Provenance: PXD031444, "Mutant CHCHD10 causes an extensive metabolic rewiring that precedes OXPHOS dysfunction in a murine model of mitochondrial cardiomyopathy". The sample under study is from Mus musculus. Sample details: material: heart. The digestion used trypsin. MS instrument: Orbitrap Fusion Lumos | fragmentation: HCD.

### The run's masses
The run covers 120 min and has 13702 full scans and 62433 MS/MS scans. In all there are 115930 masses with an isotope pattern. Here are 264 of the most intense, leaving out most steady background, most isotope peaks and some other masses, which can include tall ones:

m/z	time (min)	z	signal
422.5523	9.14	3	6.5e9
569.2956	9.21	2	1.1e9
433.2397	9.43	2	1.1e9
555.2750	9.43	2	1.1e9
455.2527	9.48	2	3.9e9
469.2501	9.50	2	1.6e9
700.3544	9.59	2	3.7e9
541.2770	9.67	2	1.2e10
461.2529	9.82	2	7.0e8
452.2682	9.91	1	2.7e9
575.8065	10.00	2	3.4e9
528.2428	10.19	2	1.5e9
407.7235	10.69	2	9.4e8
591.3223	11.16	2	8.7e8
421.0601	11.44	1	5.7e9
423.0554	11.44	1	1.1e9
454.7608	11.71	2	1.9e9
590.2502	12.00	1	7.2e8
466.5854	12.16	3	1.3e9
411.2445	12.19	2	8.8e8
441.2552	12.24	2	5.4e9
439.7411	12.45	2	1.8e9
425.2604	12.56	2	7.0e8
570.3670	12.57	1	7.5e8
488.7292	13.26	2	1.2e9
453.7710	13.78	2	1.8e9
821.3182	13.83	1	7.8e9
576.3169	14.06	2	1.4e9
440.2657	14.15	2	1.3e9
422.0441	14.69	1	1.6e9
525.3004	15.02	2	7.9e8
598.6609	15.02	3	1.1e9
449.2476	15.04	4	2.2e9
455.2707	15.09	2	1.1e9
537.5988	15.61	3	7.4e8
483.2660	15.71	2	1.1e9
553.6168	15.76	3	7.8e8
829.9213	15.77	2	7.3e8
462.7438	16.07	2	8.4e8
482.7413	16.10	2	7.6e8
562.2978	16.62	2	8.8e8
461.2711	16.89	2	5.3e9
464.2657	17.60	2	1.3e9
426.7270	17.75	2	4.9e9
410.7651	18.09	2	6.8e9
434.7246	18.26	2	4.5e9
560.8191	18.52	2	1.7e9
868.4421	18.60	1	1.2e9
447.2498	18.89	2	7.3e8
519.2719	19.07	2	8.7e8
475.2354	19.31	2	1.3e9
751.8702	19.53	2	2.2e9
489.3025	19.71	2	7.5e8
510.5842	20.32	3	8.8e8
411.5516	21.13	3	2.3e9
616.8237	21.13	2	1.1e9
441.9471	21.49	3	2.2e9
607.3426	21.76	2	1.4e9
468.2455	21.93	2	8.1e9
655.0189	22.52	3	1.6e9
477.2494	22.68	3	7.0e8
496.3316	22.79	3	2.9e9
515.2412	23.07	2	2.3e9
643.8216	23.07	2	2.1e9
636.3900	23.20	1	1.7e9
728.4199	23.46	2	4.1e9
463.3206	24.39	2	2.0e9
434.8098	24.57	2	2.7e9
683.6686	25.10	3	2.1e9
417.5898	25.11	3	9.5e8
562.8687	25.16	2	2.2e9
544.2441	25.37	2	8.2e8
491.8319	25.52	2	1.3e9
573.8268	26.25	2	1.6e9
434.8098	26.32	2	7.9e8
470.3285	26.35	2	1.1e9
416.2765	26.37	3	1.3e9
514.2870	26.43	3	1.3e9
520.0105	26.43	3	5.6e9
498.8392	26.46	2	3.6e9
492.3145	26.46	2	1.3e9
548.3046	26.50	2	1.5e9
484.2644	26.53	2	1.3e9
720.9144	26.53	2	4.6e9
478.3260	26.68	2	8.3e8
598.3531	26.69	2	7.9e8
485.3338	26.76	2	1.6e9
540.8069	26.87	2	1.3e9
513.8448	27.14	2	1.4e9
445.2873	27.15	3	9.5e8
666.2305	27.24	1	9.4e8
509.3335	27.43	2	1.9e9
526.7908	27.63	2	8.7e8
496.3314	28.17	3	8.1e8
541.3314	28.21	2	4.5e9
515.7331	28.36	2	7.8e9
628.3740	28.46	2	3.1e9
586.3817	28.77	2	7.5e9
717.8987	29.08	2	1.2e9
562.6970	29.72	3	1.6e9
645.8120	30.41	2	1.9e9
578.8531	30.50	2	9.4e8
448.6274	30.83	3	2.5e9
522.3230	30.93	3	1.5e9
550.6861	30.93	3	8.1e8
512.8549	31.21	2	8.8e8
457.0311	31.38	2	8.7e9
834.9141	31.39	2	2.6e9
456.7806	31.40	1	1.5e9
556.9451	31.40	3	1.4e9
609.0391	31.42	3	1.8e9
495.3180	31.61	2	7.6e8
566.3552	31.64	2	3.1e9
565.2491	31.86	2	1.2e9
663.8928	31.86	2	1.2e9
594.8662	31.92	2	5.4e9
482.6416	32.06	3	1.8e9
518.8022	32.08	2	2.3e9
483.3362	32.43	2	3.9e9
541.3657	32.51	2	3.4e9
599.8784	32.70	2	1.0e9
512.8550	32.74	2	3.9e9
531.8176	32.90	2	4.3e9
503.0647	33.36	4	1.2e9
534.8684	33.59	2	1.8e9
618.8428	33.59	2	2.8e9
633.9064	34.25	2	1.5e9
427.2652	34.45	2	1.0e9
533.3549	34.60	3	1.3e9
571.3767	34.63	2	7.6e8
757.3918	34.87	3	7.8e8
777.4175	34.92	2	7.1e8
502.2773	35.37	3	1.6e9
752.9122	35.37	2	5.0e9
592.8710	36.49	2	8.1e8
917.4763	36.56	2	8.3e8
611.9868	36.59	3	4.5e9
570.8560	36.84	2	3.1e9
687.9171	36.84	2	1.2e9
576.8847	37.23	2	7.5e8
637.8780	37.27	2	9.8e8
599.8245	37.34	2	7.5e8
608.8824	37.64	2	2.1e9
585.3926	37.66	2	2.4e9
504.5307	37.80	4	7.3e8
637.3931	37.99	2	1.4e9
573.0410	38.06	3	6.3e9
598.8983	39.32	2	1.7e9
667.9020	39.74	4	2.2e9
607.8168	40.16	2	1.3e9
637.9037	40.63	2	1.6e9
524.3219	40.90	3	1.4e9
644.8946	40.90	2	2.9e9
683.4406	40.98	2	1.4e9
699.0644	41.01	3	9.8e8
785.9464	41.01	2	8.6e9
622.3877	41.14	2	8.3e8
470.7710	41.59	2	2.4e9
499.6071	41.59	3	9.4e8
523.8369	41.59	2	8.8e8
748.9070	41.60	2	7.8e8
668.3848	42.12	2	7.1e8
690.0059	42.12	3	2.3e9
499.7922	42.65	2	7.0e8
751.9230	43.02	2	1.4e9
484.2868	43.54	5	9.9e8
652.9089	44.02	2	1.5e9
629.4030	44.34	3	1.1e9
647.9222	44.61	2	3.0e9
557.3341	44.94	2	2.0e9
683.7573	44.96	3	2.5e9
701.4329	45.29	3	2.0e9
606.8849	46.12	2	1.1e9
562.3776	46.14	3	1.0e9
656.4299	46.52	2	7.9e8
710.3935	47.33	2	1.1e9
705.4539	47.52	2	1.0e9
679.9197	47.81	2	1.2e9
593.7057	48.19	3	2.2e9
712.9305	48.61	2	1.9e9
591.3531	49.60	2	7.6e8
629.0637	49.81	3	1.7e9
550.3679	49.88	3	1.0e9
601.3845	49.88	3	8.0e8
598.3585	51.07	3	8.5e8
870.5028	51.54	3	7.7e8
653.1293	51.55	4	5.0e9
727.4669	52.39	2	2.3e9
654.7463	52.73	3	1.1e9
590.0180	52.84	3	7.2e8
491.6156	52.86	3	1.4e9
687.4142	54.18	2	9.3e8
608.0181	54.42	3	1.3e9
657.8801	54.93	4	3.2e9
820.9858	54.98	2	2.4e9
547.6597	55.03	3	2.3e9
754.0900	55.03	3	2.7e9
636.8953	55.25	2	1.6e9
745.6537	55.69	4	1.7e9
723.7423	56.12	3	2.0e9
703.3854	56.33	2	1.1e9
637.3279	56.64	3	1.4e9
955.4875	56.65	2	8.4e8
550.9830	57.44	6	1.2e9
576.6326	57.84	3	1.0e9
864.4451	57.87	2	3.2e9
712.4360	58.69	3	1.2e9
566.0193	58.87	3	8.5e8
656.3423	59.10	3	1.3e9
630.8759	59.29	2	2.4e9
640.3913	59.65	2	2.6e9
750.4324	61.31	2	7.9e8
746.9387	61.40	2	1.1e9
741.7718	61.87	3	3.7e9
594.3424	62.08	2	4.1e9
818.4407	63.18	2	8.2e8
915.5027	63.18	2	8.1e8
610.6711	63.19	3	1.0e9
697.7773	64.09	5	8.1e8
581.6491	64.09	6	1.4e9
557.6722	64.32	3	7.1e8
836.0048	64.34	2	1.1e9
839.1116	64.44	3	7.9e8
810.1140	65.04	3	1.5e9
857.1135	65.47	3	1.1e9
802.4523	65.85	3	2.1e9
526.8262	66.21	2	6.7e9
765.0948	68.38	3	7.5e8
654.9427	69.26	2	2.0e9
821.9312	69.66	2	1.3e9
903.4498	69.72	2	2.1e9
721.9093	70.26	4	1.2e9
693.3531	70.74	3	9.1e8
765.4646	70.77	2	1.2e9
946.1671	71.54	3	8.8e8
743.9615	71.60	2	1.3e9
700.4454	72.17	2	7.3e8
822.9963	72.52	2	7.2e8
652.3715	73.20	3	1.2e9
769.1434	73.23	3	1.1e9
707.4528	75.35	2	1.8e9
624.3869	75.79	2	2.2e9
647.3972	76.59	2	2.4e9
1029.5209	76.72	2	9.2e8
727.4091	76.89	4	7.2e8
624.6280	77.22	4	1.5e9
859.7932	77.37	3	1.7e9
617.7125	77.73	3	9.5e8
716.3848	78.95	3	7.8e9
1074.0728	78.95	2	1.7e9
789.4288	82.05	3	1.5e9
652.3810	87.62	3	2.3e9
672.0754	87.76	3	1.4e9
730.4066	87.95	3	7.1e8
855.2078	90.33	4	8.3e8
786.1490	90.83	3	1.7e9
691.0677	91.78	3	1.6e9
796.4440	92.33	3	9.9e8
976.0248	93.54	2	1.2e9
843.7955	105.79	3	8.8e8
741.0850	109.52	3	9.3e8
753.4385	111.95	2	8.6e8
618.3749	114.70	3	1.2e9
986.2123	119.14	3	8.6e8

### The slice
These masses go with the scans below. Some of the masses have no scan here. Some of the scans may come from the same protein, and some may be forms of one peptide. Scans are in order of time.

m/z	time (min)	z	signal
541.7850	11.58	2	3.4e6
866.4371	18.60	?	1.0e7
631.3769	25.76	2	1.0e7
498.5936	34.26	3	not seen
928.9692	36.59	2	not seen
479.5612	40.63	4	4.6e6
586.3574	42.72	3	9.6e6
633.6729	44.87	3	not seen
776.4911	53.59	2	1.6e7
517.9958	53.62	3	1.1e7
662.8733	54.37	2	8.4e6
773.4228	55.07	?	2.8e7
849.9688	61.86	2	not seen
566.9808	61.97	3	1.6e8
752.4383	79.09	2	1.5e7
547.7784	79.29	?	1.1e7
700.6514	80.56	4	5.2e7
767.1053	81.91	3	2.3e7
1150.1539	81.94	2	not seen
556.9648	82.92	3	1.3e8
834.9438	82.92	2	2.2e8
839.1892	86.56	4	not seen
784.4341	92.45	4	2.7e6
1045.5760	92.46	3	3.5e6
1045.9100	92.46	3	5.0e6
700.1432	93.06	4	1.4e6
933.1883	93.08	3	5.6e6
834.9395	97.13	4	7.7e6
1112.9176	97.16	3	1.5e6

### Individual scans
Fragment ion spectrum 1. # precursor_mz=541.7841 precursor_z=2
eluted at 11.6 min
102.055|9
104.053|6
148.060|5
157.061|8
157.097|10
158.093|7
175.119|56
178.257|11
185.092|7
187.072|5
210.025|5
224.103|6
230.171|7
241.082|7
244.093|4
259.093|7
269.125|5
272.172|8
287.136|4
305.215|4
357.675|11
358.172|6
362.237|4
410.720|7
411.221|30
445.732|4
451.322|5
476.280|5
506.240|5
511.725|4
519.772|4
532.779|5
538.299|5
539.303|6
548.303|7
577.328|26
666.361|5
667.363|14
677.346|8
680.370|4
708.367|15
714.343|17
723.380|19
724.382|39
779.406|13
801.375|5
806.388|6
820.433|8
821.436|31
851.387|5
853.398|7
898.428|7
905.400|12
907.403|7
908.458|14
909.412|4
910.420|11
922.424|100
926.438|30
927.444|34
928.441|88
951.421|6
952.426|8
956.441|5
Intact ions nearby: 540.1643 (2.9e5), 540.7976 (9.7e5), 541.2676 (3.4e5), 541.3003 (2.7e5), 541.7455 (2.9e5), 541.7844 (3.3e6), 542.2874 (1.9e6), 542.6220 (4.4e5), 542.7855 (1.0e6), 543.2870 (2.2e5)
Explained peaks: 175.119 (y1) | 506.240 (y4) | 362.237 (b1) | 476.280 (b2) | 577.328 (b3) | 708.367 (b4) | 779.406 (b5) | 158.093 (y1-17) | 287.136 (y2-17) | 358.172 (y3-17) | 680.370 (a4) | 532.779 (prec-18^2) | 102.055 (imm E) | 104.053 (imm M) | 305.215 (tag ion)
Putative peptide: (+304.21)-GNTMAER (prob. 99%)

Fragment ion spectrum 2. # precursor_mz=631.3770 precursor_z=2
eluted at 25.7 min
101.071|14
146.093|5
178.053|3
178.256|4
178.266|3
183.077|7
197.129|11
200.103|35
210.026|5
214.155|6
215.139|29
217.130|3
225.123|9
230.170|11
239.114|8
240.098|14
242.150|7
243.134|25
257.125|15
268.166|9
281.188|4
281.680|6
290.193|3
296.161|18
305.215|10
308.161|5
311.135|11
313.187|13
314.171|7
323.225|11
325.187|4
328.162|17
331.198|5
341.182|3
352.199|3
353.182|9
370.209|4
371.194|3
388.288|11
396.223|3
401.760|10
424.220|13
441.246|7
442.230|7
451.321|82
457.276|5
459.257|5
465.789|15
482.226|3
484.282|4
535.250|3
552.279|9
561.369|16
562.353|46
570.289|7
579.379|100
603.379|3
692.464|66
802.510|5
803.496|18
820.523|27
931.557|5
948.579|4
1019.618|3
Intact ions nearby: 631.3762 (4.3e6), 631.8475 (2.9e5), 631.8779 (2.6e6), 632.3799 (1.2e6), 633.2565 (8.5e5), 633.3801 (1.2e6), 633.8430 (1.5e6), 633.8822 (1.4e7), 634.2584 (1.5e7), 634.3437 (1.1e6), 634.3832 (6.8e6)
Explained peaks: 451.321 (y1) | 579.379 (y2) | 692.464 (y3) | 820.523 (y4) | 948.579 (y5) | 1019.618 (y6) | 243.134 (b2) | 314.171 (b3) | 442.230 (b4) | 570.289 (b5) | 561.369 (y2-18) | 562.353 (y2-17) | 802.510 (y4-18) | 803.496 (y4-17) | 931.557 (y5-17) | 225.123 (b2-18) | 296.161 (b3-18) | 424.220 (b4-18) | 552.279 (b5-18) | 215.139 (a2) | 200.103 (AQ internal) | 214.155 (QI-28 internal) | 242.150 (QI internal) | 257.125 (QQ internal) | 313.187 (LAQ internal) | 328.162 (AQQ internal) | 370.209 (QQI internal) | 441.246 (LAQQ internal) | 101.071 (imm Q) | 305.215 (tag ion)
Putative peptide: ELAQQIQK(+304.21) (prob. 99%)

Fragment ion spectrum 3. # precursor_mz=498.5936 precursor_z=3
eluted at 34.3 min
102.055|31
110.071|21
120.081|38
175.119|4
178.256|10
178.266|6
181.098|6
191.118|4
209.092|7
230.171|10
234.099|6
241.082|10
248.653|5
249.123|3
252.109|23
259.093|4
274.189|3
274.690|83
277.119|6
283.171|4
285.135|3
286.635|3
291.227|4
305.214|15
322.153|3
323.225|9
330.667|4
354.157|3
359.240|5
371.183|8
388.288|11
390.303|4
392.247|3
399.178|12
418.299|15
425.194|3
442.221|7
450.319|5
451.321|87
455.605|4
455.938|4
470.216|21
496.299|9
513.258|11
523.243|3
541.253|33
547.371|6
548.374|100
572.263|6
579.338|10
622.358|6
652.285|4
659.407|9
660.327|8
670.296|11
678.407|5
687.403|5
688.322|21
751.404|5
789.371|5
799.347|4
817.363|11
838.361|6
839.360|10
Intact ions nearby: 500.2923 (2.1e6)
Explained peaks: 451.321 (y1) | 548.374 (y2) | 274.690 (y2^2) | 252.109 (b3) | 399.178 (b4) | 470.216 (b5) | 541.253 (b6) | 688.322 (b7) | 817.363 (b8) | 659.407 (y3-18) | 234.099 (b3-18) | 523.243 (b6-18) | 799.347 (b8-18) | 371.183 (a4) | 442.221 (a5) | 513.258 (a6) | 660.327 (a7) | 789.371 (a8) | 241.082 (EE-18 internal) | 249.123 (FE-28 internal) | 259.093 (EE internal) | 277.119 (FE internal) | 285.135 (HF internal) | 102.055 (imm E) | 110.071 (imm H) | 120.081 (imm F) | 305.214 (tag ion)
Putative peptide: GGHFAAFEEPK(+304.21) (prob. 90%)

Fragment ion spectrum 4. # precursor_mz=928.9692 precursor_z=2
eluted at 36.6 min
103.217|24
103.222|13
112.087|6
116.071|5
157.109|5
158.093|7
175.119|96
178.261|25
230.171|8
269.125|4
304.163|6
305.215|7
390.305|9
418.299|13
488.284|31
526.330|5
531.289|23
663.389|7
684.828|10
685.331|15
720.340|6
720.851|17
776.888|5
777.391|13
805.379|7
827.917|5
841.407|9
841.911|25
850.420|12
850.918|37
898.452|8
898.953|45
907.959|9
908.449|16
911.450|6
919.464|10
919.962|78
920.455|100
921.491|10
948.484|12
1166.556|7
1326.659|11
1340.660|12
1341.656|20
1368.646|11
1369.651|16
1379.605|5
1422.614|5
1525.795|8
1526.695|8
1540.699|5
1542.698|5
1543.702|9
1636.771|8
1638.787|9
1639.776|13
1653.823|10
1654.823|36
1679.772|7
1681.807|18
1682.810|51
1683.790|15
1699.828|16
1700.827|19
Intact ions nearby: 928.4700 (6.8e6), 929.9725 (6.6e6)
Explained peaks: 175.119 (y1) | 304.163 (y2) | 531.289 (y5) | 1326.659 (b8) | 720.851 (b10^2) | 777.391 (b11^2) | 1682.810 (b12) | 841.911 (b12^2) | 157.109 (y1-18) | 158.093 (y1-17) | 1654.823 (a12) | 919.962 (prec-18^2) | 920.455 (prec-17^2) | 112.087 (imm R-17) | 305.215 (tag ion)
Putative peptide: (+304.21)-SEYRELEDGGLER (prob. 90%)

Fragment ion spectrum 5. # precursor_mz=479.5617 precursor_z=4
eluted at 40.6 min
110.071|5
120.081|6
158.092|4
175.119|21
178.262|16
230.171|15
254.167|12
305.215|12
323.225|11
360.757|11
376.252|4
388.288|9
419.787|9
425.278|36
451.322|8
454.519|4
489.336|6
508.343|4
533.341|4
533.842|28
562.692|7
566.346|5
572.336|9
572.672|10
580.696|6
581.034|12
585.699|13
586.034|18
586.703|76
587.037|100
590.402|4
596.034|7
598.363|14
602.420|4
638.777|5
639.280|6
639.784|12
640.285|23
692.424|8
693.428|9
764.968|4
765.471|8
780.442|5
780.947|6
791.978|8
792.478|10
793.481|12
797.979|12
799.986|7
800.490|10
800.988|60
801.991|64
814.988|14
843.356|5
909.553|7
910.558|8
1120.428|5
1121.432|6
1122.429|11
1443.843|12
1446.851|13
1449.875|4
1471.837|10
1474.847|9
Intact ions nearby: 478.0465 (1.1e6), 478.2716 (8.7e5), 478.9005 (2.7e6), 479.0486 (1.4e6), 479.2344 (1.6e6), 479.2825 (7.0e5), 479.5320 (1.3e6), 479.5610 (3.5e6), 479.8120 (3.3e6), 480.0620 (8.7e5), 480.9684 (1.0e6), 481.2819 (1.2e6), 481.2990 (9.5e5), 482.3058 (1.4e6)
Explained peaks: 175.119 (y1) | 360.757 (y3^2) | 425.278 (y4^2) | 419.787 (b2^2) | 533.842 (b4^2) | 598.363 (b5^2) | 581.034 (b7^3) | 158.092 (y1-17) | 305.215 (tag ion)
Putative peptide: (+304.21)-TK(+304.21)LDELK(+304.21)R (prob. 90%)

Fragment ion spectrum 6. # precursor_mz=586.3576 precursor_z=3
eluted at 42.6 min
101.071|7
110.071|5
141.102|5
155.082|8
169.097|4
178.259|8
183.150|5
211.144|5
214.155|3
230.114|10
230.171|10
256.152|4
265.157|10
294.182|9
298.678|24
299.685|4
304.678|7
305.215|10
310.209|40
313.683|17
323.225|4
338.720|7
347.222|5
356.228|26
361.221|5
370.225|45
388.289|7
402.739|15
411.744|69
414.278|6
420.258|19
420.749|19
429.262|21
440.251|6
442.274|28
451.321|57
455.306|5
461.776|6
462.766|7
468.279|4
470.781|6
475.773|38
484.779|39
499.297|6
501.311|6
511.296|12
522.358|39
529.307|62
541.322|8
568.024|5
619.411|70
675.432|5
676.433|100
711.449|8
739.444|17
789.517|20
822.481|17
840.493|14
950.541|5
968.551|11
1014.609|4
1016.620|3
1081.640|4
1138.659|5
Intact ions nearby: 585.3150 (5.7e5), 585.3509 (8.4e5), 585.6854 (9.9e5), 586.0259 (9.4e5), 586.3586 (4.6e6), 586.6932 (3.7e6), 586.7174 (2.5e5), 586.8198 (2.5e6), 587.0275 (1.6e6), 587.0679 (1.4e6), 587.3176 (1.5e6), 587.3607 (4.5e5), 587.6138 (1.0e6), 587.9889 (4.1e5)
Explained peaks: 451.321 (y1) | 522.358 (y2) | 619.411 (y3) | 310.209 (y3^2) | 676.433 (y4) | 338.720 (y4^2) | 789.517 (y5) | 442.274 (b1) | 529.307 (b2) | 265.157 (b2^2) | 313.683 (b3^2) | 739.444 (b4) | 370.225 (b4^2) | 840.493 (b5) | 420.749 (b5^2) | 968.551 (b6) | 484.779 (b6^2) | 1081.640 (b7) | 541.322 (b7^2) | 1138.659 (b8) | 511.296 (b2-18) | 256.152 (b2-18^2) | 304.678 (b3-18^2) | 361.221 (b4-18^2) | 822.481 (b5-18) | 411.744 (b5-18^2) | 950.541 (b6-18) | 475.773 (b6-18^2) | 414.278 (a1) | 501.311 (a2) | 711.449 (a4) | 141.102 (PA-28 internal) | 155.082 (GP internal) | 169.097 (PA internal) | 183.150 (PL-28 internal) | 211.144 (PL internal) | 230.114 (TQ internal) | 440.251 (PLTQ internal) | 101.071 (imm Q) | 110.071 (imm H) | 305.215 (tag ion)
Putative peptide: (+304.21)-HSPLTQLGPAK(+304.21) (prob. 99%)

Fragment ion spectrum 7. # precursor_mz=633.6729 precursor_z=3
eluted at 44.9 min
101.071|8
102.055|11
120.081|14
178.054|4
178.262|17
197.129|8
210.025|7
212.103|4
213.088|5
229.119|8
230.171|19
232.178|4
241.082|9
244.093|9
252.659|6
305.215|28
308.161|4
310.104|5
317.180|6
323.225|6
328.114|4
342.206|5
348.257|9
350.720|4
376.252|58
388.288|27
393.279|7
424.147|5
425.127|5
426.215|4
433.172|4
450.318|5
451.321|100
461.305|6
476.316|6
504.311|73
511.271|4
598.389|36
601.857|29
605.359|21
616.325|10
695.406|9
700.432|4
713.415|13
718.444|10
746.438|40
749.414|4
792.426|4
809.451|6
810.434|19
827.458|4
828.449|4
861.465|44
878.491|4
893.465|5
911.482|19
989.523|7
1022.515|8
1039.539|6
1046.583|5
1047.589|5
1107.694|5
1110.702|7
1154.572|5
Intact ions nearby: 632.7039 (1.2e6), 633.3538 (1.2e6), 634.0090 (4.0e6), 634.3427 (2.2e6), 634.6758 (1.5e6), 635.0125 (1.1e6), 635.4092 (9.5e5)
Explained peaks: no ion series assigned
Putative peptide: no reliable match

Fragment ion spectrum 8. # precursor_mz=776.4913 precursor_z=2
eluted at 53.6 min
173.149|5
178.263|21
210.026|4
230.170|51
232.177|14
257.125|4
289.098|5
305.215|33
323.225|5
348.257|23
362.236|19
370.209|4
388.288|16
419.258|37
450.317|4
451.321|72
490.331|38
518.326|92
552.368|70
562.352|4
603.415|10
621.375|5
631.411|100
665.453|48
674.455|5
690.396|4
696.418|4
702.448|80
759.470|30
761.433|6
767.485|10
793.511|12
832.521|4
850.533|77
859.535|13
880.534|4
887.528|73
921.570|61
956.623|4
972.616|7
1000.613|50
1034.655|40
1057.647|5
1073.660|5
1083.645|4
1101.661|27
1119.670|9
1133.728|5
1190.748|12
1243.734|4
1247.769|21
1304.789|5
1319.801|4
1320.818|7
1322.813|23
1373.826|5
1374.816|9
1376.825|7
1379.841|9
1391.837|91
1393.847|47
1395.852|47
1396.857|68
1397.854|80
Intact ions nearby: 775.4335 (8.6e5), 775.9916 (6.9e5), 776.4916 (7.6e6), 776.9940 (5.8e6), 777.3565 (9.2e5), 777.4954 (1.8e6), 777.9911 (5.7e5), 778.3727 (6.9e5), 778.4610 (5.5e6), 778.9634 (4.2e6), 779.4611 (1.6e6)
Explained peaks: 451.321 (y1) | 552.368 (y2) | 665.453 (y3) | 793.511 (y4) | 850.533 (y5) | 921.570 (y6) | 1034.655 (y7) | 1133.728 (y8) | 1190.748 (y9) | 362.236 (b1) | 419.258 (b2) | 518.326 (b3) | 631.411 (b4) | 702.448 (b5) | 759.470 (b6) | 887.528 (b7) | 1000.613 (b8) | 1101.661 (b9) | 832.521 (y5-18) | 1083.645 (b9-18) | 490.331 (a3) | 603.415 (a4) | 674.455 (a5) | 859.535 (a7) | 972.616 (a8) | 1073.660 (a9) | 767.485 (prec-18^2) | 257.125 (AGQ internal) | 370.209 (LAGQ internal) | 305.215 (tag ion)
Putative peptide: (+304.21)-GGVLAGQLTK(+304.21) (prob. 99%)

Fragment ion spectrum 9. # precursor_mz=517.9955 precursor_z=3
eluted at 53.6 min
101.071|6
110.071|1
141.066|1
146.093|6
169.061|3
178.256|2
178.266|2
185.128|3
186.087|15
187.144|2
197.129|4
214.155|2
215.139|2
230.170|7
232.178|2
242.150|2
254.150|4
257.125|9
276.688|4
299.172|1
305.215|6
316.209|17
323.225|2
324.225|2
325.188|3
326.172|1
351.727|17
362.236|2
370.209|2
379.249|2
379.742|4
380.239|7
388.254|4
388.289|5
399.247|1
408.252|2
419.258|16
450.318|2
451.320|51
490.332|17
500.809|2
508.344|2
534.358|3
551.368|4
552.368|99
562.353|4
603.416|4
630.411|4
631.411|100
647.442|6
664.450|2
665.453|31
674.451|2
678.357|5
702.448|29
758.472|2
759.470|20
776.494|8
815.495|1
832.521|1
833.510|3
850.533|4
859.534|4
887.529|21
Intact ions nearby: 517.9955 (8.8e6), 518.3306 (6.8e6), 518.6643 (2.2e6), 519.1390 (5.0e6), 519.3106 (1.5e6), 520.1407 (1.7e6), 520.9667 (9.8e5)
Same neutral mass as scan 8, at another charge and at about the same time. Shared peaks include that scan's b4, b5, b6, b7, y1, y2, y3 and y5.
Explained peaks: 451.320 (y1) | 552.368 (y2) | 276.688 (y2^2) | 665.453 (y3) | 850.533 (y5) | 362.236 (b1) | 419.258 (b2) | 631.411 (b4) | 702.448 (b5) | 759.470 (b6) | 887.529 (b7) | 534.358 (y2-18) | 647.442 (y3-18) | 324.225 (y3-18^2) | 388.254 (y4-18^2) | 832.521 (y5-18) | 833.510 (y5-17) | 490.332 (a3) | 603.416 (a4) | 674.451 (a5) | 859.534 (a7) | 776.494 (prec^2) | 185.128 (LA internal) | 186.087 (GQ internal) | 187.144 (LT-28 internal) | 197.129 (LT-18 internal) | 214.155 (QL-28 internal) | 215.139 (LT internal) | 242.150 (QL internal) | 257.125 (AGQ internal) | 299.172 (GQL internal) | 370.209 (LAGQ internal) | 101.071 (imm Q) | 305.215 (tag ion)
Putative peptide: (+304.21)-GGVLAGQLTK(+304.21) (prob. 99%)

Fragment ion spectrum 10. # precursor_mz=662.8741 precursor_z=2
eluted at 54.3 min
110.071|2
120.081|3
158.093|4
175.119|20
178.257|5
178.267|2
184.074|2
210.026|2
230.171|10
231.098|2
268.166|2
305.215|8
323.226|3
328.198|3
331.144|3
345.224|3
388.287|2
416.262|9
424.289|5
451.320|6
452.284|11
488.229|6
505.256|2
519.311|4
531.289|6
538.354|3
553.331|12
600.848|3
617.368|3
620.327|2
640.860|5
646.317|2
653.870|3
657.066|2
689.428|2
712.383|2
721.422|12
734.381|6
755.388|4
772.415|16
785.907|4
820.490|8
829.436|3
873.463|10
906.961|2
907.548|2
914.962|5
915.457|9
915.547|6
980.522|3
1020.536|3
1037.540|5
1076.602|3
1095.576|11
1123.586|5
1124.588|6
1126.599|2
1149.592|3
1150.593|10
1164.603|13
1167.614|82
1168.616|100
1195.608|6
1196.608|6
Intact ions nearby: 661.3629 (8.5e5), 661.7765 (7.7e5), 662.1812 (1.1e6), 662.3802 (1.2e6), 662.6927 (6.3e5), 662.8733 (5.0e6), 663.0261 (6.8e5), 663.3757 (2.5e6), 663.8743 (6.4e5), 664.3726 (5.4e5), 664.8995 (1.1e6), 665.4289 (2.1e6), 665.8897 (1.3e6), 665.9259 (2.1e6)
Explained peaks: 175.119 (y1) | 345.224 (y3) | 505.256 (y4) | 772.415 (y7) | 873.463 (y8) | 452.284 (b1) | 553.331 (b2) | 721.422 (b4) | 820.490 (b5) | 980.522 (b6) | 1037.540 (b7) | 158.093 (y1-17) | 328.198 (y3-17) | 488.229 (y4-17) | 755.388 (y7-17) | 424.289 (a1) | 653.870 (prec-18^2) | 268.166 (PAV internal) | 331.144 (AVC(+57.02) internal) | 120.081 (imm F) | 305.215 (tag ion)
Putative peptide: (+304.21)-FTPAVC(+57.02)GLR (prob. 99%)

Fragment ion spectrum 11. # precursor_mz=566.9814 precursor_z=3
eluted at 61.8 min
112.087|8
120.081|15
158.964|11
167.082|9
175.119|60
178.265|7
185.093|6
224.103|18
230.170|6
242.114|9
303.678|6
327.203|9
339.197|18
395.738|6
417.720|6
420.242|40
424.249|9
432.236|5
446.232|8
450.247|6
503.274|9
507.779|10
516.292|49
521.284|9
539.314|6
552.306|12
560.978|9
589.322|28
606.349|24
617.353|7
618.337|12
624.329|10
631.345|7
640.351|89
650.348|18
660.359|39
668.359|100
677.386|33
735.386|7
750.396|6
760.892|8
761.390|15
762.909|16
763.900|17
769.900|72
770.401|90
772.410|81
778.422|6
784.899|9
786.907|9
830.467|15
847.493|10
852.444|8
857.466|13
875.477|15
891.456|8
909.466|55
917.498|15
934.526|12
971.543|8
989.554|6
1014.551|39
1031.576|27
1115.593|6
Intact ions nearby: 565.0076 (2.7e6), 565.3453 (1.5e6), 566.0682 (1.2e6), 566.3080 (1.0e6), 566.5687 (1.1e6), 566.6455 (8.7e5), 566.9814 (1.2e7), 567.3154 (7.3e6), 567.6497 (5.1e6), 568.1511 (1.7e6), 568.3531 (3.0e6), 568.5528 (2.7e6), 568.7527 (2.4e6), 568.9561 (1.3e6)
Explained peaks: 175.119 (y1) | 606.349 (y5) | 303.678 (y5^2) | 677.386 (y6) | 339.197 (y6^2) | 395.738 (y7^2) | 847.493 (y8) | 424.249 (y8^2) | 934.526 (y9) | 1031.576 (y10) | 516.292 (y10^2) | 640.351 (y12^2) | 420.242 (b1) | 668.359 (b3) | 852.444 (b5) | 909.466 (b6) | 762.909 (b12^2) | 589.322 (y5-17) | 660.359 (y6-17) | 830.467 (y8-17) | 917.498 (y9-17) | 1014.551 (y10-17) | 507.779 (y10-17^2) | 1115.593 (y11-17) | 631.345 (y12-18^2) | 650.348 (b3-18) | 891.456 (b6-18) | 539.314 (a2) | 560.978 (prec-18^3) | 167.082 (PS-18 internal) | 185.093 (PS internal) | 224.103 (PSG-18 internal) | 242.114 (PSG internal) | 432.236 (GAFR internal) | 112.087 (imm R-17) | 120.081 (imm F)
Putative peptide: (+304.21)-DFTPSGIAGAFRR (prob. 99%)

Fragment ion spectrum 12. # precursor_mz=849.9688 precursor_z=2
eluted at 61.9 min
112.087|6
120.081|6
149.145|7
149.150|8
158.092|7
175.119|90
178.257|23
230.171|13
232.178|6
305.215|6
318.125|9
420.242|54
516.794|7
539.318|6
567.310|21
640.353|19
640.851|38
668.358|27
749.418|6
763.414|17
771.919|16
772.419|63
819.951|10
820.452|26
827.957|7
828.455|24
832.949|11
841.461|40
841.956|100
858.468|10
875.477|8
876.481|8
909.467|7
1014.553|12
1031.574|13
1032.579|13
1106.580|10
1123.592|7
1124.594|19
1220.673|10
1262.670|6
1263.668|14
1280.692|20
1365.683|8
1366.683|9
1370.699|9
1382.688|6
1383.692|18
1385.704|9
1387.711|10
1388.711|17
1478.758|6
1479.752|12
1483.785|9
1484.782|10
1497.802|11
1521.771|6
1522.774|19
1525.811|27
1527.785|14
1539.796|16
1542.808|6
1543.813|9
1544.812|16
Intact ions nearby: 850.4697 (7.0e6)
Same neutral mass as scan 11, in a different charge state and at about the same time. Shared peaks include scan 11's b1, b3, b6, y1, y10 and y12^2.
Explained peaks: 175.119 (y1) | 1031.574 (y10) | 640.353 (y12^2) | 420.242 (b1) | 567.310 (b2) | 668.358 (b3) | 909.467 (b6) | 158.092 (y1-17) | 1014.553 (y10-17) | 1262.670 (y12-17) | 539.318 (a2) | 841.461 (prec-17^2) | 112.087 (imm R-17) | 120.081 (imm F) | 305.215 (tag ion) | 1032.579 (y10 M+1)
Putative peptide: (+304.21)-DFTPSGIAGAFRR (prob. 90%)

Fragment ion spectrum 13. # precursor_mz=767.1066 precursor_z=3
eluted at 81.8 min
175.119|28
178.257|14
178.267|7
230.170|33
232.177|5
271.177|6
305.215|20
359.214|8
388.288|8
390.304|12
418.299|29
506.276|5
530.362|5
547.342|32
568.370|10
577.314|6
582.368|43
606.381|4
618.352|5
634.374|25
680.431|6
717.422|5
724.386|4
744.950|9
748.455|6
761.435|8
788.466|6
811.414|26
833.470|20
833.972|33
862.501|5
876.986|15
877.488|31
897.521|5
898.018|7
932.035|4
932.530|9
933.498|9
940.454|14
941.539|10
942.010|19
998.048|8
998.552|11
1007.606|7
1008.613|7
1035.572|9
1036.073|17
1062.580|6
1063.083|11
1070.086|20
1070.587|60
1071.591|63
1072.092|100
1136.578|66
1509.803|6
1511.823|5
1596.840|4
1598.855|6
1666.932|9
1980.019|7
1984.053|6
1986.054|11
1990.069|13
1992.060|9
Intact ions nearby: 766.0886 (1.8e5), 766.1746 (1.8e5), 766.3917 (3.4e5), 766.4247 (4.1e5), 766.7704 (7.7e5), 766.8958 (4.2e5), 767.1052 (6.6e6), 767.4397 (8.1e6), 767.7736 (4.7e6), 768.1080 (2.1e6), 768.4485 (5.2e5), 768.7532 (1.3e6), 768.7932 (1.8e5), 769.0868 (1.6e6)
Explained peaks: 175.119 (y1) | 506.276 (y4) | 577.314 (y5) | 724.386 (y6) | 811.414 (y7) | 940.454 (y8) | 1136.578 (y10) | 833.470 (y12^2) | 876.986 (y13^2) | 418.299 (b1) | 547.342 (b2) | 634.374 (b3) | 582.368 (b5^2) | 680.431 (b7^2) | 744.950 (b8^2) | 788.466 (b9^2) | 897.521 (b11^2) | 271.177 (y2-17) | 932.035 (b12-18^2) | 932.530 (b12-17^2) | 998.048 (b13-17^2) | 390.304 (a1) | 606.381 (a3) | 761.435 (prec-17^3) | 305.215 (tag ion) | 833.972 (y12^2 M+1) | 898.018 (b11^2 M+1) | 998.552 (b13-17^2 M+1)
Putative peptide: (+304.21)-LESPK(+304.21)PVESFASMLR (prob. 99%)

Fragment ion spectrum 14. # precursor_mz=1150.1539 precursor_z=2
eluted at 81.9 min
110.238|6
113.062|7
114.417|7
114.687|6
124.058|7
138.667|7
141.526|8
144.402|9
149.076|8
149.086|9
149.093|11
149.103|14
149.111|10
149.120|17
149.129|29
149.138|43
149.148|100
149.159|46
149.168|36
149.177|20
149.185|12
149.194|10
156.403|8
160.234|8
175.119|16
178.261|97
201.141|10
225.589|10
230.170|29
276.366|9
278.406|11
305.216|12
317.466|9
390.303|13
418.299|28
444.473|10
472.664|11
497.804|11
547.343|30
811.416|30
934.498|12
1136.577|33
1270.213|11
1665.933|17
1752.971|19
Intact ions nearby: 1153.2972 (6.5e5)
Same neutral mass as scan 13, in a different charge state and at about the same time. Shared peaks include that scan's b1, b2, y1, y7 and y10.
Explained peaks: 175.119 (y1) | 811.416 (y7) | 1136.577 (y10) | 1665.933 (y12) | 1752.971 (y13) | 418.299 (b1) | 547.343 (b2) | 390.303 (a1) | 305.216 (tag ion)
Putative peptide: (+304.21)-LESPK(+304.21)PVESFASMLR (prob. 90%)

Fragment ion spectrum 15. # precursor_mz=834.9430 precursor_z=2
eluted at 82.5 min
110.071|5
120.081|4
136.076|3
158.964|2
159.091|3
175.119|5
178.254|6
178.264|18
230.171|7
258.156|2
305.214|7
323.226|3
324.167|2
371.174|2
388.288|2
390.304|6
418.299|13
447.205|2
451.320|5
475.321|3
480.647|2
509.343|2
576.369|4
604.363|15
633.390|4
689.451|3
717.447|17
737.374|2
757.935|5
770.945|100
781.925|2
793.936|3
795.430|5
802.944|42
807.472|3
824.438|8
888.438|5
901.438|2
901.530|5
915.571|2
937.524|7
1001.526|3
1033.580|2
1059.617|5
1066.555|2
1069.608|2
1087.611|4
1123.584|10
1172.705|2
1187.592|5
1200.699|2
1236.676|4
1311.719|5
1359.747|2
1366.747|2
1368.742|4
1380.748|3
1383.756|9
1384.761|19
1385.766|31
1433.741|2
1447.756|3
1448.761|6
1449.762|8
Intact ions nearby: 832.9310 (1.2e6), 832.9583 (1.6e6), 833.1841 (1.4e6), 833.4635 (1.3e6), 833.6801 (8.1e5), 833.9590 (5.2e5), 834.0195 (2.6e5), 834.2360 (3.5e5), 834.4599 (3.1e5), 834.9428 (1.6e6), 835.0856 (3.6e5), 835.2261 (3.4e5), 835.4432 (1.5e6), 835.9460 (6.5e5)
Explained peaks: 175.119 (y1) | 418.299 (b1) | 475.321 (b2) | 604.363 (b3) | 717.447 (b4) | 901.530 (b6) | 1087.611 (b7) | 1200.699 (b8) | 258.156 (y2-64) | 888.438 (y7-64) | 1001.526 (y8-64) | 1187.592 (y10-64) | 1069.608 (b7-18) | 390.304 (a1) | 576.369 (a3) | 689.451 (a4) | 1059.617 (a7) | 1172.705 (a8) | 802.944 (prec-64^2) | 159.091 (imm W) | 305.214 (tag ion)
Putative peptide: (+304.21)-LGELPSWIM(+15.99)M(+15.99)R (prob. 99%)

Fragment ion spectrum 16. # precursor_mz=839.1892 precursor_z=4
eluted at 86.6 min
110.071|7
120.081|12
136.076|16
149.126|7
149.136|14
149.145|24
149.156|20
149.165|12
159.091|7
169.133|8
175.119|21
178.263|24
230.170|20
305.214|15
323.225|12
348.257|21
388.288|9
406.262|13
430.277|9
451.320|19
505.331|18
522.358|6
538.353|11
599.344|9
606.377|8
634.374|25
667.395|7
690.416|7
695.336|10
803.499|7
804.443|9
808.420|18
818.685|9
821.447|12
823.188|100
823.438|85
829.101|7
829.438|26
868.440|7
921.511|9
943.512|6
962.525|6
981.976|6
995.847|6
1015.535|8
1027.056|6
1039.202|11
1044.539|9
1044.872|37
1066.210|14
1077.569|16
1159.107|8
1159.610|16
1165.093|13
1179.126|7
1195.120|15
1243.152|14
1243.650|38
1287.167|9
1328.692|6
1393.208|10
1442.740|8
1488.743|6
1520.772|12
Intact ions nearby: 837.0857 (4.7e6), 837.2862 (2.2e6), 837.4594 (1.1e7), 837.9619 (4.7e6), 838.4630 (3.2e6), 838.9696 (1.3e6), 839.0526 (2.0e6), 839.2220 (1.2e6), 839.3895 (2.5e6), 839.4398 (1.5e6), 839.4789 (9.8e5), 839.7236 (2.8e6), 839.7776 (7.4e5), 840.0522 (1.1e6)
Explained peaks: 175.119 (y1) | 430.277 (y4) | 962.525 (y13^2) | 1027.056 (y14^2) | 1077.569 (y15^2) | 1159.107 (y16^2) | 1243.152 (y18^2) | 829.101 (y18^3) | 406.262 (b1) | 505.331 (b2) | 634.374 (b3) | 868.440 (b5) | 804.443 (b5-64) | 606.377 (a3) | 120.081 (imm F) | 136.076 (imm Y) | 305.214 (tag ion) | 829.438 (y18^3 M+1) | 1159.610 (y16^2 M+1) | 1243.650 (y18^2 M+1)
Putative peptide: (+304.21)-TVEM(+15.99)SPAYTEEELK(+304.21)RFEEELAAR via the M+1 peak (prob. 99%)

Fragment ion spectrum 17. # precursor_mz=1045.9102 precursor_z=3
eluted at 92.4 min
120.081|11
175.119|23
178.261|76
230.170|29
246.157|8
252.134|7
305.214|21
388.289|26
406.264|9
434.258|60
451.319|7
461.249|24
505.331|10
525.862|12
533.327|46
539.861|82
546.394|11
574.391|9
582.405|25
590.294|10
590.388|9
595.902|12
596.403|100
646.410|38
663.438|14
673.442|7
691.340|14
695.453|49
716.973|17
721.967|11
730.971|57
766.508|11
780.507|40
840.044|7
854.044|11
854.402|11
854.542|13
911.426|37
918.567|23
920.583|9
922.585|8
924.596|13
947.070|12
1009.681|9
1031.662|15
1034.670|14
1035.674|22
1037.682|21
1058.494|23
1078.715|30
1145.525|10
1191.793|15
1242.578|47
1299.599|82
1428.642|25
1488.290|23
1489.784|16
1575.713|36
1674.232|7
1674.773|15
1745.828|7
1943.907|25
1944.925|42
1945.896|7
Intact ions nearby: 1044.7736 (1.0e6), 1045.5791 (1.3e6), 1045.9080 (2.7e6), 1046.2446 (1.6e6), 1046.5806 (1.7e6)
Explained peaks: 175.119 (y1) | 246.157 (y2) | 461.249 (y4) | 590.294 (y5) | 691.340 (y6) | 854.402 (y7) | 911.426 (y8) | 1058.494 (y9) | 1145.525 (y10) | 1242.578 (y11) | 1299.599 (y12) | 1428.642 (y13) | 1575.713 (y14) | 1674.773 (y15) | 1745.828 (y16) | 1943.907 (y18) | 434.258 (b1) | 533.327 (b2) | 646.410 (b3) | 1078.715 (b4) | 539.861 (b4^2) | 1191.793 (b5) | 596.403 (b5^2) | 695.453 (b7^2) | 730.971 (b8^2) | 780.507 (b9^2) | 854.044 (b10^2) | 918.567 (b11^2) | 947.070 (b12^2) | 721.967 (b8-18^2) | 406.264 (a1) | 505.331 (a2) | 546.394 (LK(+304.21) internal) | 120.081 (imm F) | 305.214 (tag ion) | 854.542 (b10^2 M+1) | 1944.925 (y18 M+1)
Putative peptide: (+304.21)-EVLK(+304.21)LPTAVFEGPSFGYTEQSAR via the M+1 peak (prob. 99%)

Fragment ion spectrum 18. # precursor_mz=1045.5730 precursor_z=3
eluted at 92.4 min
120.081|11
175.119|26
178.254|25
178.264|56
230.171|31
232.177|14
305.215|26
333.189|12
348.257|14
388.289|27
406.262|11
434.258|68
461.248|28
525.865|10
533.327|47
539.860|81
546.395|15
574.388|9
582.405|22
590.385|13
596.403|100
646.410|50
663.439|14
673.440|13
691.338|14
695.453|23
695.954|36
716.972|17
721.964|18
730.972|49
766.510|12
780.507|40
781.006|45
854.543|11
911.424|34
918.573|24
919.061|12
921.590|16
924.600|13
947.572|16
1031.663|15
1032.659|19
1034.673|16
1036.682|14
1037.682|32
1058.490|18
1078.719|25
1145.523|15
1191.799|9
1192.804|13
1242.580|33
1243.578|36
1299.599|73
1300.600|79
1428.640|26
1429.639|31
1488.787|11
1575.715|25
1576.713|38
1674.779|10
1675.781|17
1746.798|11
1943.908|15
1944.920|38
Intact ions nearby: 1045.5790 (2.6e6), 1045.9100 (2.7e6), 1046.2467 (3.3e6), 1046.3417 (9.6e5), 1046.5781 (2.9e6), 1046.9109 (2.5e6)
Explained peaks: 175.119 (y1) | 333.189 (y3) | 461.248 (y4) | 691.338 (y6) | 911.424 (y8) | 1058.490 (y9) | 1145.523 (y10) | 1242.580 (y11) | 1299.599 (y12) | 1428.640 (y13) | 1575.715 (y14) | 1674.779 (y15) | 1943.908 (y18) | 434.258 (b1) | 533.327 (b2) | 646.410 (b3) | 1078.719 (b4) | 539.860 (b4^2) | 1191.799 (b5) | 596.403 (b5^2) | 695.453 (b7^2) | 730.972 (b8^2) | 780.507 (b9^2) | 721.964 (b8-18^2) | 406.262 (a1) | 546.395 (LK(+304.21) internal) | 120.081 (imm F) | 305.215 (tag ion) | 695.954 (b7^2 M+1) | 781.006 (b9^2 M+1) | 1192.804 (b5 M+1) | 1243.578 (y11 M+1) | 1300.600 (y12 M+1) | 1429.639 (y13 M+1) | 1576.713 (y14 M+1) | 1675.781 (y15 M+1)
Putative peptide: (+304.21)-EVLK(+304.21)LPTAVFEGPSFGYTEQSAR (prob. 99%)

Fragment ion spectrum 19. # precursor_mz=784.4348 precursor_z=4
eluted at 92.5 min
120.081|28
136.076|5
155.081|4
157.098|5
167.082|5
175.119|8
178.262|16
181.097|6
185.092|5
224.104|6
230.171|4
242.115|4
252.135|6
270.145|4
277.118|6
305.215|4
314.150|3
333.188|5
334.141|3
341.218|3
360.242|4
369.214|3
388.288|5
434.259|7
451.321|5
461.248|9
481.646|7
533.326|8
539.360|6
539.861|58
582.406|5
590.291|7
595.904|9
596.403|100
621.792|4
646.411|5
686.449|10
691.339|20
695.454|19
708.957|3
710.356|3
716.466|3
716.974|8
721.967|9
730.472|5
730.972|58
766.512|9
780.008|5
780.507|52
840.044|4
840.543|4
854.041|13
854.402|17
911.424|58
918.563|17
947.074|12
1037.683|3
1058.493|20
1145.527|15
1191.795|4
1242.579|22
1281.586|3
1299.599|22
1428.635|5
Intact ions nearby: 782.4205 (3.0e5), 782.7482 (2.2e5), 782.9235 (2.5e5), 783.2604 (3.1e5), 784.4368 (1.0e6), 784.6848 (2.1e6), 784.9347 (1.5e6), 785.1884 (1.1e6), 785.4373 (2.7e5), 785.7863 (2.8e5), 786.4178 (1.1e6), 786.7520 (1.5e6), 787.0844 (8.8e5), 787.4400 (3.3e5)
The same neutral mass as scan 18, in a different charge state and at about the same time. Recurring here: that scan's y4, y6, y8, y9, y10, y11, y12 and y13.
Explained peaks: 175.119 (y1) | 333.188 (y3) | 461.248 (y4) | 590.291 (y5) | 691.339 (y6) | 854.402 (y7) | 911.424 (y8) | 1058.493 (y9) | 1145.527 (y10) | 1242.579 (y11) | 621.792 (y11^2) | 1299.599 (y12) | 1428.635 (y13) | 434.259 (b1) | 533.326 (b2) | 646.411 (b3) | 539.861 (b4^2) | 1191.795 (b5) | 596.403 (b5^2) | 695.454 (b7^2) | 730.972 (b8^2) | 780.507 (b9^2) | 854.041 (b10^2) | 918.563 (b11^2) | 947.074 (b12^2) | 1281.586 (y12-18) | 686.449 (b7-18^2) | 721.967 (b8-18^2) | 155.081 (GP internal) | 157.098 (PS-28 internal) | 167.082 (PS-18 internal) | 185.092 (PS internal) | 224.104 (GPS-18 internal) | 242.115 (GPS internal) | 252.135 (PTA-18 internal) | 270.145 (PTA internal) | 277.118 (FE internal) | 334.141 (FEG internal) | 369.214 (PTAV internal) | 120.081 (imm F) | 136.076 (imm Y) | 305.215 (tag ion)
Putative peptide: (+304.21)-EVLK(+304.21)LPTAVFEGPSFGYTEQSAR (prob. 99%)

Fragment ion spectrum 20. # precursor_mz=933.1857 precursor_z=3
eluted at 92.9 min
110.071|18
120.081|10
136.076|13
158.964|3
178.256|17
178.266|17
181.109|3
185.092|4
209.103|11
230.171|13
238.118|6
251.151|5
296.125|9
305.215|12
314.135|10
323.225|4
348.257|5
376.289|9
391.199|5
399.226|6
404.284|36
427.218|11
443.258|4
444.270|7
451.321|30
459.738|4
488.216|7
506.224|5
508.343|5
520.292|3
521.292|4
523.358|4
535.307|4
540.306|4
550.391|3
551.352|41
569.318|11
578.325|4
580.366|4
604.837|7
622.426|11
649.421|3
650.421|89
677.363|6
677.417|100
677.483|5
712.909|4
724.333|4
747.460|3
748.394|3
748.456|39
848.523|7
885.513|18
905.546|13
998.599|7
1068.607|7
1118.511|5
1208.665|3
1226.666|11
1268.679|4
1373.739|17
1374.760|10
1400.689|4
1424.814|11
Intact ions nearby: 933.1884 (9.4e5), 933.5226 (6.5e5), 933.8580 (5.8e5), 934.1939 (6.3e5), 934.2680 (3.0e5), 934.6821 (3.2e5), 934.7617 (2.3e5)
Explained peaks: 451.321 (y1) | 580.366 (y2) | 677.417 (y3) | 748.456 (y4) | 885.513 (y5) | 443.258 (y5^2) | 998.599 (y6) | 1424.814 (y10) | 712.909 (y10^2) | 404.284 (b1) | 551.352 (b2) | 650.421 (b3) | 848.523 (b5) | 905.546 (b6) | 1068.607 (b7) | 1226.666 (b9) | 1373.739 (b10) | 1208.665 (b9-18) | 376.289 (a1) | 523.358 (a2) | 622.426 (a3) | 181.109 (HA-28 internal) | 185.092 (PS internal) | 209.103 (HA internal) | 251.151 (LH internal) | 296.125 (PSE-18 internal) | 314.135 (PSE internal) | 427.218 (PSEI internal) | 506.224 (PTGYS internal) | 540.306 (PSEIL internal) | 677.363 (PSEILH internal) | 110.071 (imm H) | 120.081 (imm F) | 136.076 (imm Y) | 305.215 (tag ion)
Putative peptide: (+304.21)-VFVPTGYSAFPSEILHAPEK(+304.21) (prob. 99%)

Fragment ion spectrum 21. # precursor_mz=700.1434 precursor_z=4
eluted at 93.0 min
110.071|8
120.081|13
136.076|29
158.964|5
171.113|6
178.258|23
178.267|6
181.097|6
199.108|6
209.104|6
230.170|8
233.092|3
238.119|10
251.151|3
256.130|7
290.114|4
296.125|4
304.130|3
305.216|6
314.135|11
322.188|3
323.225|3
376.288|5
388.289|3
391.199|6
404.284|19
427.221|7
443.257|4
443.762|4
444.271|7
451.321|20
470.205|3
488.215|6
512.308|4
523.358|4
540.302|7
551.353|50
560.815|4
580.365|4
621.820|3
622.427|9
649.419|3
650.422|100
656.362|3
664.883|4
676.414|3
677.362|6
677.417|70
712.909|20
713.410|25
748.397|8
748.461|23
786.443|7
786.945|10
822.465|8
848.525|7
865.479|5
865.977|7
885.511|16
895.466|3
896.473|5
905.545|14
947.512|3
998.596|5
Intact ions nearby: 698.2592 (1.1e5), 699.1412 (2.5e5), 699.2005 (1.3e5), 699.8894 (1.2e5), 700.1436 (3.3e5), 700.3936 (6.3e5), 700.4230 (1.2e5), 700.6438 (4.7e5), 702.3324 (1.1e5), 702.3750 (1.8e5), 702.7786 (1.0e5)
Same neutral mass as scan 20, at another charge and at about the same time. Shared peaks include scan 20's y1, y2, y3, y4, y5, y5^2, y6 and y10^2.
Explained peaks: 451.321 (y1) | 580.365 (y2) | 677.417 (y3) | 748.461 (y4) | 885.511 (y5) | 443.257 (y5^2) | 998.596 (y6) | 712.909 (y10^2) | 786.443 (y11^2) | 865.479 (y13^2) | 404.284 (b1) | 551.353 (b2) | 650.422 (b3) | 848.525 (b5) | 905.545 (b6) | 376.288 (a1) | 523.358 (a2) | 622.427 (a3) | 171.113 (PT-28 internal) | 181.097 (PT-18 internal) | 199.108 (PT internal) | 209.104 (HA internal) | 238.119 (PTG-18 internal) | 251.151 (LH internal) | 256.130 (PTG internal) | 296.125 (PSE-18 internal) | 314.135 (PSE internal) | 322.188 (LHA internal) | 427.221 (PSEI internal) | 540.302 (PSEIL internal) | 677.362 (PSEILH internal) | 110.071 (imm H) | 120.081 (imm F) | 136.076 (imm Y) | 305.216 (tag ion) | 443.762 (y5^2 M+1) | 713.410 (y10^2 M+1) | 786.945 (y11^2 M+1) | 865.977 (y13^2 M+1)
Putative peptide: (+304.21)-VFVPTGYSAFPSEILHAPEK(+304.21) (prob. 99%)

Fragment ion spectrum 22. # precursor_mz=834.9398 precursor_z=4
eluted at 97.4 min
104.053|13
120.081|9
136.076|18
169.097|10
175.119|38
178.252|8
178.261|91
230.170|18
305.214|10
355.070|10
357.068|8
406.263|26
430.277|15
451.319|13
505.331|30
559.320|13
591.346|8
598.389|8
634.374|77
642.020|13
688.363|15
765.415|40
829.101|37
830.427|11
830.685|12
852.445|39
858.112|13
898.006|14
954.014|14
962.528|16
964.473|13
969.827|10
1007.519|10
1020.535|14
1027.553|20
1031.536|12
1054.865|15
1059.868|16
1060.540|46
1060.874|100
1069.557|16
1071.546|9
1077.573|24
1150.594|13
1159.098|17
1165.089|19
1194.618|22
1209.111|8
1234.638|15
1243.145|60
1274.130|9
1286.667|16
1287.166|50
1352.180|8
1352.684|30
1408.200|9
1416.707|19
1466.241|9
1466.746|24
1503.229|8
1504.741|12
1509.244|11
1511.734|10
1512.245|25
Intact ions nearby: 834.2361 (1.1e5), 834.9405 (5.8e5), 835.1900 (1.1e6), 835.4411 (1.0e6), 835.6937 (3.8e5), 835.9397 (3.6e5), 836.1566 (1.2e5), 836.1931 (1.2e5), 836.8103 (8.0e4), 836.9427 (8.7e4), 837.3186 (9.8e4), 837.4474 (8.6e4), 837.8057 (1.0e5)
Explained peaks: 175.119 (y1) | 430.277 (y4) | 559.320 (y5) | 688.363 (y6) | 964.473 (y8) | 898.006 (y12^2) | 962.528 (y13^2) | 642.020 (y13^3) | 1077.573 (y15^2) | 1159.098 (y16^2) | 1194.618 (y17^2) | 1243.145 (y18^2) | 829.101 (y18^3) | 1286.667 (y19^2) | 858.112 (y19^3) | 1352.180 (y20^2) | 1416.707 (y21^2) | 1466.241 (y22^2) | 406.263 (b1) | 505.331 (b2) | 634.374 (b3) | 765.415 (b4) | 852.445 (b5) | 1020.535 (b7) | 969.827 (b19^3) | 1007.519 (b20^3) | 954.014 (y13-17^2) | 1150.594 (y16-17^2) | 1234.638 (y18-17^2) | 1408.200 (y21-17^2) | 830.427 (prec-18^4) | 830.685 (prec-17^4) | 169.097 (PA internal) | 104.053 (imm M) | 120.081 (imm F) | 136.076 (imm Y) | 305.214 (tag ion) | 1466.746 (y22^2 M+1)
Putative peptide: (+304.21)-TVEMSPAYTEEELK(+304.21)RFEEELAAR (prob. 99%)

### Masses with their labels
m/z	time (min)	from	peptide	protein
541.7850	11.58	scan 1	(+304.21)-GNTMAER	Dtna
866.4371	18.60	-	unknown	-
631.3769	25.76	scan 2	ELAQQIQK(+304.21)	Eif4a1 (or a close relative)
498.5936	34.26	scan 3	GGHFAAFEEPK(+304.21)	Ephx1
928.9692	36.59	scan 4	(+304.21)-SEYRELEDGGLER	Ephx1
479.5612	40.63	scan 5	(+304.21)-TK(+304.21)LDELK(+304.21)R	Nucb1
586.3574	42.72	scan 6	(+304.21)-HSPLTQLGPAK(+304.21)	Mrps28
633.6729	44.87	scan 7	unknown	-
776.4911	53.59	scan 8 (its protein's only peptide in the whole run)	(+304.21)-GGVLAGQLTK(+304.21)	Acp6 (rests on one peptide)
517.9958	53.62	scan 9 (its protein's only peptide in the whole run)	(+304.21)-GGVLAGQLTK(+304.21)	Acp6 (rests on one peptide)
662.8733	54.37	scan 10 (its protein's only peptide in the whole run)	(+304.21)-FTPAVC(+57.02)GLR	Ltbp4 (or a close relative) (rests on one peptide)
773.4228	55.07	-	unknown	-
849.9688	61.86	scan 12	(+304.21)-DFTPSGIAGAFRR	Atp5mf
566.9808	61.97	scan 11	(+304.21)-DFTPSGIAGAFRR	Atp5mf
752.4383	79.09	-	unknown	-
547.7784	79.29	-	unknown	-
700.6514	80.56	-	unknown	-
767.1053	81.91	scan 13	(+304.21)-LESPK(+304.21)PVESFASMLR	Mrps28
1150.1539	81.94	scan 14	(+304.21)-LESPK(+304.21)PVESFASMLR	Mrps28
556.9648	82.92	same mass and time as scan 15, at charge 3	(+304.21)-LGELPSWIM(+15.99)M(+15.99)R	Atp5mf
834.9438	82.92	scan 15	(+304.21)-LGELPSWIM(+15.99)M(+15.99)R	Atp5mf
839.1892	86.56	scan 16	(+304.21)-TVEM(+15.99)SPAYTEEELK(+304.21)RFEEELAAR via the M+1 peak	Nucb1
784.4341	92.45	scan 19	(+304.21)-EVLK(+304.21)LPTAVFEGPSFGYTEQSAR	Dtna
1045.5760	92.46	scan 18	(+304.21)-EVLK(+304.21)LPTAVFEGPSFGYTEQSAR	Dtna
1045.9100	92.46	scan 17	(+304.21)-EVLK(+304.21)LPTAVFEGPSFGYTEQSAR via the M+1 peak	Dtna
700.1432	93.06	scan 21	(+304.21)-VFVPTGYSAFPSEILHAPEK(+304.21)	Ephx1
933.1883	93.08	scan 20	(+304.21)-VFVPTGYSAFPSEILHAPEK(+304.21)	Ephx1
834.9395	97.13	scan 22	(+304.21)-TVEMSPAYTEEELK(+304.21)RFEEELAAR	Nucb1
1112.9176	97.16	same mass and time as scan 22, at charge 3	(+304.21)-TVEMSPAYTEEELK(+304.21)RFEEELAAR	Nucb1

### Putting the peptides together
- Scans 1, 17, 18 and 19: 2 peptides of Dystrobrevin alpha (Dtna, Q9D2N4). These scans cover residues 9-15 and 173-195 of its 746 residues.
- Scans 3, 4, 20 and 21: 3 peptides of Epoxide hydrolase 1 (Ephx1, Q9D379). These scans cover residues 335-347, 392-411 and 429-439 of its 455 residues.
- Scans 5, 16 and 22: 2 peptides of Nucleobindin-1 (Nucb1, Q02819). These scans cover residues 97-104 and 334-356 of its 459 residues.
- Scans 6, 13 and 14: 2 peptides of Small ribosomal subunit protein bS1m (Mrps28, Q9CY16). These scans cover residues 70-95 of its 186 residues.
- Scans 11, 12 and 15: 2 peptides of ATP synthase F(0) complex subunit f, mitochondrial (Atp5mf, P56135). These scans cover residues 17-40 of its 88 residues.